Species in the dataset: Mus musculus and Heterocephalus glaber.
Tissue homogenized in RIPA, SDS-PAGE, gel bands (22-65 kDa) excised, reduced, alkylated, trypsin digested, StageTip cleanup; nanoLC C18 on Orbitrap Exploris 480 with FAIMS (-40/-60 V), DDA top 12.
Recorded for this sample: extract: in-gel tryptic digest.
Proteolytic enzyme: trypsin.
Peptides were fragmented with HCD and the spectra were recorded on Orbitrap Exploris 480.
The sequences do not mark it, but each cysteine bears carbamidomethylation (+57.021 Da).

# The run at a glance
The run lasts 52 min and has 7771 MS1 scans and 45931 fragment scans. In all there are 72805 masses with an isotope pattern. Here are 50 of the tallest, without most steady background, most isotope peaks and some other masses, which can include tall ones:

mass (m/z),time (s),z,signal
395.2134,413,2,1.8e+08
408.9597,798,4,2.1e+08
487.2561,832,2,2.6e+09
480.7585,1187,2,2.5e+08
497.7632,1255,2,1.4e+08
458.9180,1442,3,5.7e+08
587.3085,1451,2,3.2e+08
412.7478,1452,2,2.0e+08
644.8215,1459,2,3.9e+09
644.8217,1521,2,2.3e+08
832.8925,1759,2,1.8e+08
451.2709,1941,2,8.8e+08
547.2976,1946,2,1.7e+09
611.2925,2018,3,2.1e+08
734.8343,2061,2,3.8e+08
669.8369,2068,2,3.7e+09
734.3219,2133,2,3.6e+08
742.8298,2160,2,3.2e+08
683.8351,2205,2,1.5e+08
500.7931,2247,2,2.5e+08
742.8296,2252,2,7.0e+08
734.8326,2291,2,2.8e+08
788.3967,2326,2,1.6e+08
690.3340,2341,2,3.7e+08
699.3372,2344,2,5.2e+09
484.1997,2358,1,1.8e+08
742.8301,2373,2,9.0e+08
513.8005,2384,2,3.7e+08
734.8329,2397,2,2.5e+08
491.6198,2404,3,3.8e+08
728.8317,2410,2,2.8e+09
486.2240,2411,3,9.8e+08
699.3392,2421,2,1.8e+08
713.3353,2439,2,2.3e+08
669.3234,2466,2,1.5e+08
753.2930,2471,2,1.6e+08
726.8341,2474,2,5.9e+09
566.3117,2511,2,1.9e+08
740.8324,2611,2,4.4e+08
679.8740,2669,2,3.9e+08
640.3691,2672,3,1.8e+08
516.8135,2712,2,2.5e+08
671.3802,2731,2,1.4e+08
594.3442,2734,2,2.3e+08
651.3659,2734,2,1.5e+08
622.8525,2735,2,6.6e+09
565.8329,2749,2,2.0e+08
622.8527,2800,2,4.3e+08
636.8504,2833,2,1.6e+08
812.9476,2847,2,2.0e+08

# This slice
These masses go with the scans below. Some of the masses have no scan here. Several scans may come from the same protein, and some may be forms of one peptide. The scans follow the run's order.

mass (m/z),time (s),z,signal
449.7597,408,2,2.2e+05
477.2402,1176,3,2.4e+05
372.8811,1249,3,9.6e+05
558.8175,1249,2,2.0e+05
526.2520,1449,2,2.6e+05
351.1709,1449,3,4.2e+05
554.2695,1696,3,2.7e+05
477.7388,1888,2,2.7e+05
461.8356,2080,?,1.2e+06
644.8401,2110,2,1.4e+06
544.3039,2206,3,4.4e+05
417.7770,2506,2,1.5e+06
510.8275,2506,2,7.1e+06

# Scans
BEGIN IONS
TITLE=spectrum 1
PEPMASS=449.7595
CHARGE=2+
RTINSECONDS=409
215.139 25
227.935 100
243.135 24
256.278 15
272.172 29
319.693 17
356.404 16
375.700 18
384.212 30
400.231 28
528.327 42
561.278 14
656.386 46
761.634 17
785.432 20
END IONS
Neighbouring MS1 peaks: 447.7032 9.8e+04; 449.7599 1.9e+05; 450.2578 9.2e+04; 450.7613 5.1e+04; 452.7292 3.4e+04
Putative peptide: LEQKQPR
Chance of being right: 0.99
Not ruled out: none
Source protein: UBX domain-containing protein 6 (Ubxn6, Q99PL6, Mus musculus)
Fragment matches:
- 656.386: y5
- 528.327: y4
- 384.212: y6-H2O++
- 272.172: y2
- 400.231: y3
- 215.139: a2
- 243.135: b2
- 785.432: y6

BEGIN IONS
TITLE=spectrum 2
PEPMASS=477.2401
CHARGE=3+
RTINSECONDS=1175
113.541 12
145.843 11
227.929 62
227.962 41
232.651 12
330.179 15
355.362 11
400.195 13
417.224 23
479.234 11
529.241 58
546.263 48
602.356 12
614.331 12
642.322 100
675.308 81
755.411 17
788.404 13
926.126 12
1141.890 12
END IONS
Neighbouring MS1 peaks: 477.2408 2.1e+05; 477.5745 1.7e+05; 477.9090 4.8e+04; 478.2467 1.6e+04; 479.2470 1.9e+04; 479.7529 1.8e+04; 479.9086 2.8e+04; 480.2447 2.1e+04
Putative peptide: QRDELIEENQR
Chance of being right: 0.99
Not ruled out: none
Source protein: Leucine-rich repeat flightless-interacting protein 2 (GW7_11119, G5BR57, Heterocephalus glaber)
Fragment matches:
- 642.322: b5
- 675.308: y5
- 529.241: b4
- 546.263: y4
- 417.224: y3
- 755.411: b6
- 788.404: y6
- 400.195: b3
- 614.331: a5

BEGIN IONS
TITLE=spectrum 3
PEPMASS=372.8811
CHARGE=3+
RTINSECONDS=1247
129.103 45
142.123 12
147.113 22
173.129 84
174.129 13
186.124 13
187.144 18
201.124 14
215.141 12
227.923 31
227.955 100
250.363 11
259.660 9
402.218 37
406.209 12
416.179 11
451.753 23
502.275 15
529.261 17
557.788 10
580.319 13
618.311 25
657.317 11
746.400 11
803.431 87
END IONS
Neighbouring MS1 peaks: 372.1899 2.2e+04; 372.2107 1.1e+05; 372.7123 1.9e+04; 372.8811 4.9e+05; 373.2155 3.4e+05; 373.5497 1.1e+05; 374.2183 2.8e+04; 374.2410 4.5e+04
Putative peptide: ITVGKDDIQK
Chance of being right: 0.99
Not ruled out: none
Source protein: Myosin-10 (Myh11, A0AAX6PPR7, Heterocephalus glaber)
Fragment matches:
- 803.431: y7
- 129.103: y1-H2O
- 402.218: y7++
- 618.311: y5
- 451.753: y8++
- 147.113: y1
- 187.144: a2
- 502.275: y9++
- 215.141: b2
- 746.400: y6
- 416.179: int. GKDD

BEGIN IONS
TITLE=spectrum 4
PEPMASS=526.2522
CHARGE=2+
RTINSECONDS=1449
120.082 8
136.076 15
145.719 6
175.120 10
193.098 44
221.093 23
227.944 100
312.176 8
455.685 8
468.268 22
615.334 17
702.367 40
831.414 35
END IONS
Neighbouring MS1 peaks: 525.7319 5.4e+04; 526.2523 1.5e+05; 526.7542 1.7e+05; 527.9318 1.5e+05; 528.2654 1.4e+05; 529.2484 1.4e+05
Putative peptide: GYESFGVHR
Chance of being right: 0.99
Not ruled out: none
Source protein: 1,4-alpha-glucan-branching enzyme (GBE1, A0A0P6J8N6, Heterocephalus glaber)
Fragment matches:
- 193.098: a2
- 702.367: y6
- 831.414: y7
- 221.093: b2
- 468.268: y4
- 615.334: y5
- 136.076: imm(Y)
- 175.120: y1
- 120.082: imm(F)
- 312.176: y2

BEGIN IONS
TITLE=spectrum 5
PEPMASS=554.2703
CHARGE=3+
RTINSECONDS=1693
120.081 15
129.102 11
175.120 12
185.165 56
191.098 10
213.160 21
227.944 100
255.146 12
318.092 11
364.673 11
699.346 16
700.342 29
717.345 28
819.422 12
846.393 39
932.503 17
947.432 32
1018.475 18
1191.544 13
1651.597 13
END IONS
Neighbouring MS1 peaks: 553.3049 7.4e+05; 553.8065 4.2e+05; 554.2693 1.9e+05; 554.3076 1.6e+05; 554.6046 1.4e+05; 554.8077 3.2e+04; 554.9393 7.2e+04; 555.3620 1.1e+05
Putative peptide: IVLDSDATEYGGHQR
Chance of being right: 0.90
Not ruled out: none
Source protein: 1,4-alpha-glucan-branching enzyme (GBE1, A0A0P6J8N6, Heterocephalus glaber)
Fragment matches:
- 185.165: a2
- 846.393: y7
- 947.432: y8
- 717.345: y6
- 213.160: b2
- 1018.475: y9
- 175.120: y1
- 318.092: int. DSD

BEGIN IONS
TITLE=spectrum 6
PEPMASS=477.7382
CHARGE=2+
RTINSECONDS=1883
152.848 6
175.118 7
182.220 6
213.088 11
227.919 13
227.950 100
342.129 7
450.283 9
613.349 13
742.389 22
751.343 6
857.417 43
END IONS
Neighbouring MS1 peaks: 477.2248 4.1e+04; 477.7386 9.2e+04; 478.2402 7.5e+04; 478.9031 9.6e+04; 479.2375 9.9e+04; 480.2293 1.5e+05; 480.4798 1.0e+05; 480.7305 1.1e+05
Putative peptide: PDEYFKR
Chance of being right: 0.99
Not ruled out: none
Source protein: Lumican (GW7_13649, G5BSJ5, Heterocephalus glaber)
Fragment matches:
- 857.417: y6
- 742.389: y5
- 613.349: y4
- 213.088: b2
- 450.283: y3
- 175.118: y1
- 342.129: b3

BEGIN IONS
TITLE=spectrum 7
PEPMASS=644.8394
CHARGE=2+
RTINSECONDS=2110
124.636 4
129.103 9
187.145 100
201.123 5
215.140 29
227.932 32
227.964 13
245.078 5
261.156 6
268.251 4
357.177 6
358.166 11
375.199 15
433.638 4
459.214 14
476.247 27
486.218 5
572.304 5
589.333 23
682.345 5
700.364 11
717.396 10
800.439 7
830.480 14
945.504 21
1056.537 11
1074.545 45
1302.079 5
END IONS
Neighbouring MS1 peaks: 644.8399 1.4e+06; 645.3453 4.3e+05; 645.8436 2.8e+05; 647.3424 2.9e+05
Putative peptide: TLEDLQLTNNK
Chance of being right: 0.99
Not ruled out: none
Source protein: Lumican (GW7_13649, G5BSJ5, Heterocephalus glaber)
Fragment matches:
- 187.145: a2
- 1074.545: y9
- 215.140: b2
- 476.247: y4
- 589.333: y5
- 945.504: y8
- 375.199: y3
- 459.214: b4
- 830.480: y7
- 1056.537: y9-H2O
- 700.364: b6
- 717.396: y6
- 129.103: y1-H2O
- 261.156: y2
- 357.177: int. DLQ
- 682.345: b6-H2O
- 245.078: int. ED
- 572.304: y5-NH3
- 486.218: int. EDLQ

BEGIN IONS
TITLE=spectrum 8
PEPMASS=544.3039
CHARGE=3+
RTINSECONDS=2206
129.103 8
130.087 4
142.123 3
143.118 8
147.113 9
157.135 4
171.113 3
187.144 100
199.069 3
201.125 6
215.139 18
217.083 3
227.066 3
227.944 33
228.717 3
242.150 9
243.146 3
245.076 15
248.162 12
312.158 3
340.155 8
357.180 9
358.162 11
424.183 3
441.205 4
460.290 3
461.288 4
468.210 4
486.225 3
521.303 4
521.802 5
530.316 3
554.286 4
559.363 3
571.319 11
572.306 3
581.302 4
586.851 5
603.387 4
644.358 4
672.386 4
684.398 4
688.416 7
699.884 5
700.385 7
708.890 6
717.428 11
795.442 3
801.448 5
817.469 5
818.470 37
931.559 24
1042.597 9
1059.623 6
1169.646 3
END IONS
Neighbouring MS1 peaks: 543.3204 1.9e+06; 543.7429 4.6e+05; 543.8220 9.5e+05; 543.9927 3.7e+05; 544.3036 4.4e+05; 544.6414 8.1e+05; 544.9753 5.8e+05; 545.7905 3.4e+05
Against scan 7, this peptide measures about 342.23 Da heavier. Recurring here: that scan's b2. Shifted by that mass: scan 7's y2 to 603.387 (y5 here), y3 to 717.428 (y6 here), y4 to 818.470 (y7 here), y5 to 931.559 (y8 here), y6 to 1059.623 (y9 here).
Putative peptide: TLEDLQLTNNKITK
Chance of being right: 0.99
Not ruled out: none
Source protein: Lumican (GW7_13649, G5BSJ5, Heterocephalus glaber)
Fragment matches:
- 187.144: a2
- 818.470: y7
- 931.559: y8
- 215.139: b2
- 245.076: int. ED
- 248.162: y2
- 358.162: int. LED
- 717.428: y6
- 1042.597: y9-NH3
- 357.180: int. DLQ
- 147.113: y1
- 242.150: int. LQ
- 129.103: y1-H2O
- 700.385: y6-NH3
- 708.890: y12++
- 1059.623: y9
- 521.802: y9-NH3++
- 801.448: y7-NH3
- 586.851: y10++
- 699.884: y12-H2O++
- 441.205: b4-H2O
- 521.303: y9-H2O++
- 644.358: y11++
- 603.387: y5
- 130.087: y1-NH3
- 554.286: b5-H2O
- 217.083: int. ED-CO
- 227.066: int. ED-H2O
- 530.316: y9++
- 243.146: int. NK

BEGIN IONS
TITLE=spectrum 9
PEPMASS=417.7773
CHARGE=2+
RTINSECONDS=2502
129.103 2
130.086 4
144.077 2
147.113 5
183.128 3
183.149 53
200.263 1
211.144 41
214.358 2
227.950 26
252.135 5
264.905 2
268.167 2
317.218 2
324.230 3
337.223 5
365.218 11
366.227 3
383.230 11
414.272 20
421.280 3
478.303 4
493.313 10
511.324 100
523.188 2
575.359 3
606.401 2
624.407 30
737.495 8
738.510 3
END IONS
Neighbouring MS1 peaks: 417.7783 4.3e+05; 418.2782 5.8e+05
Putative peptide: PIIPPGIK
Chance of being right: 0.99
Not ruled out: none
Source protein: Lumican (GW7_13649, G5BSJ5, Heterocephalus glaber)
Fragment matches:
- 511.324: y5
- 183.149: a2
- 211.144: b2
- 624.407: y6
- 414.272: y4
- 365.218: int. IPPG
- 737.495: y7
- 252.135: int. PPG
- 147.113: y1
- 130.086: y1-NH3
- 324.230: b3
- 421.280: b4
- 575.359: b6
- 268.167: int. PGI
- 317.218: y3
- 129.103: y1-H2O

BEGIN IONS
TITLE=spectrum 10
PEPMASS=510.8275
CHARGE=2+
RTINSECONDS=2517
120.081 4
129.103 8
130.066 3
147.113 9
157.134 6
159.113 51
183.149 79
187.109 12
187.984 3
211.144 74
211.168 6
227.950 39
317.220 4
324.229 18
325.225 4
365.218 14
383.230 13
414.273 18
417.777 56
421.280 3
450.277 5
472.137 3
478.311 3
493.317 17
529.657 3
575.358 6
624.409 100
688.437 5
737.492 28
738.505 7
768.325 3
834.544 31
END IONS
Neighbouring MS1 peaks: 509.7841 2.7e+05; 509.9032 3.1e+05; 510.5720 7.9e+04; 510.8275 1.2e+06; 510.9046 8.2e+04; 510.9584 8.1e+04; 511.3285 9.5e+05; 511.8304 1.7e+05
Against scan 9, the neutral mass is about 186.10 Da heavier. The two peak together, so the shorter may have broken off the longer in the ion source. The peaks in common include that scan's y1, y3, y4, y6 and y7.
Putative peptide: SVPIIPPGIK
Chance of being right: 0.95
Not ruled out: none
Source protein: Lumican (GW7_13649, G5BSJ5, Heterocephalus glaber)
Fragment matches:
- 624.409: y6
- 183.149: int. PI-CO
- 211.144: int. PI
- 417.777: y8++
- 159.113: a2
- 834.544: y8
- 737.492: y7
- 324.229: int. PII
- 414.273: y4
- 365.218: int. IPPG
- 187.109: b2
- 147.113: y1
- 129.103: y1-H2O
- 575.358: int. PIIPPG
- 317.220: y3
- 421.280: int. PIIP

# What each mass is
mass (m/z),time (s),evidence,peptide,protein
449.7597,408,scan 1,LEQKQPR,Ubxn6
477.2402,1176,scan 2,QRDELIEENQR,Leucine-rich repeat flightless-interacting protein 2 (G5BR57)
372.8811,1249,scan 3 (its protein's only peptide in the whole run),ITVGKDDIQK,Myh11 (rests on one peptide)
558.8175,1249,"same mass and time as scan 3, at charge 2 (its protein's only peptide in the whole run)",ITVGKDDIQK,Myh11 (rests on one peptide)
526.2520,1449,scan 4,GYESFGVHR,GBE1
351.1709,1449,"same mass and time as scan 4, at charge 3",GYESFGVHR,GBE1
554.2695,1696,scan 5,IVLDSDATEYGGHQR,GBE1
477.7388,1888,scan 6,PDEYFKR,Lumican (G5BSJ5)
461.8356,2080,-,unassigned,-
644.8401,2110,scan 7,TLEDLQLTNNK,Lumican (G5BSJ5)
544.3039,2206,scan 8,TLEDLQLTNNKITK,Lumican (G5BSJ5)
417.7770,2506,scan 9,PIIPPGIK,Lumican (G5BSJ5)
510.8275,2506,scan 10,SVPIIPPGIK,Lumican (G5BSJ5)

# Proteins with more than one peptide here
- Scans 4 and 5: 2 peptides of 1,4-alpha-glucan-branching enzyme (GBE1, A0A0P6J8N6, Heterocephalus glaber). These scans cover residues 72-80 and 648-662 of its 702 residues.
- Scans 6, 7, 8, 9 and 10: 5 peptides of Lumican (GW7_13649, G5BSJ5, Heterocephalus glaber). These scans cover residues 256-265, 334-347 and 417-423 of its 534 residues.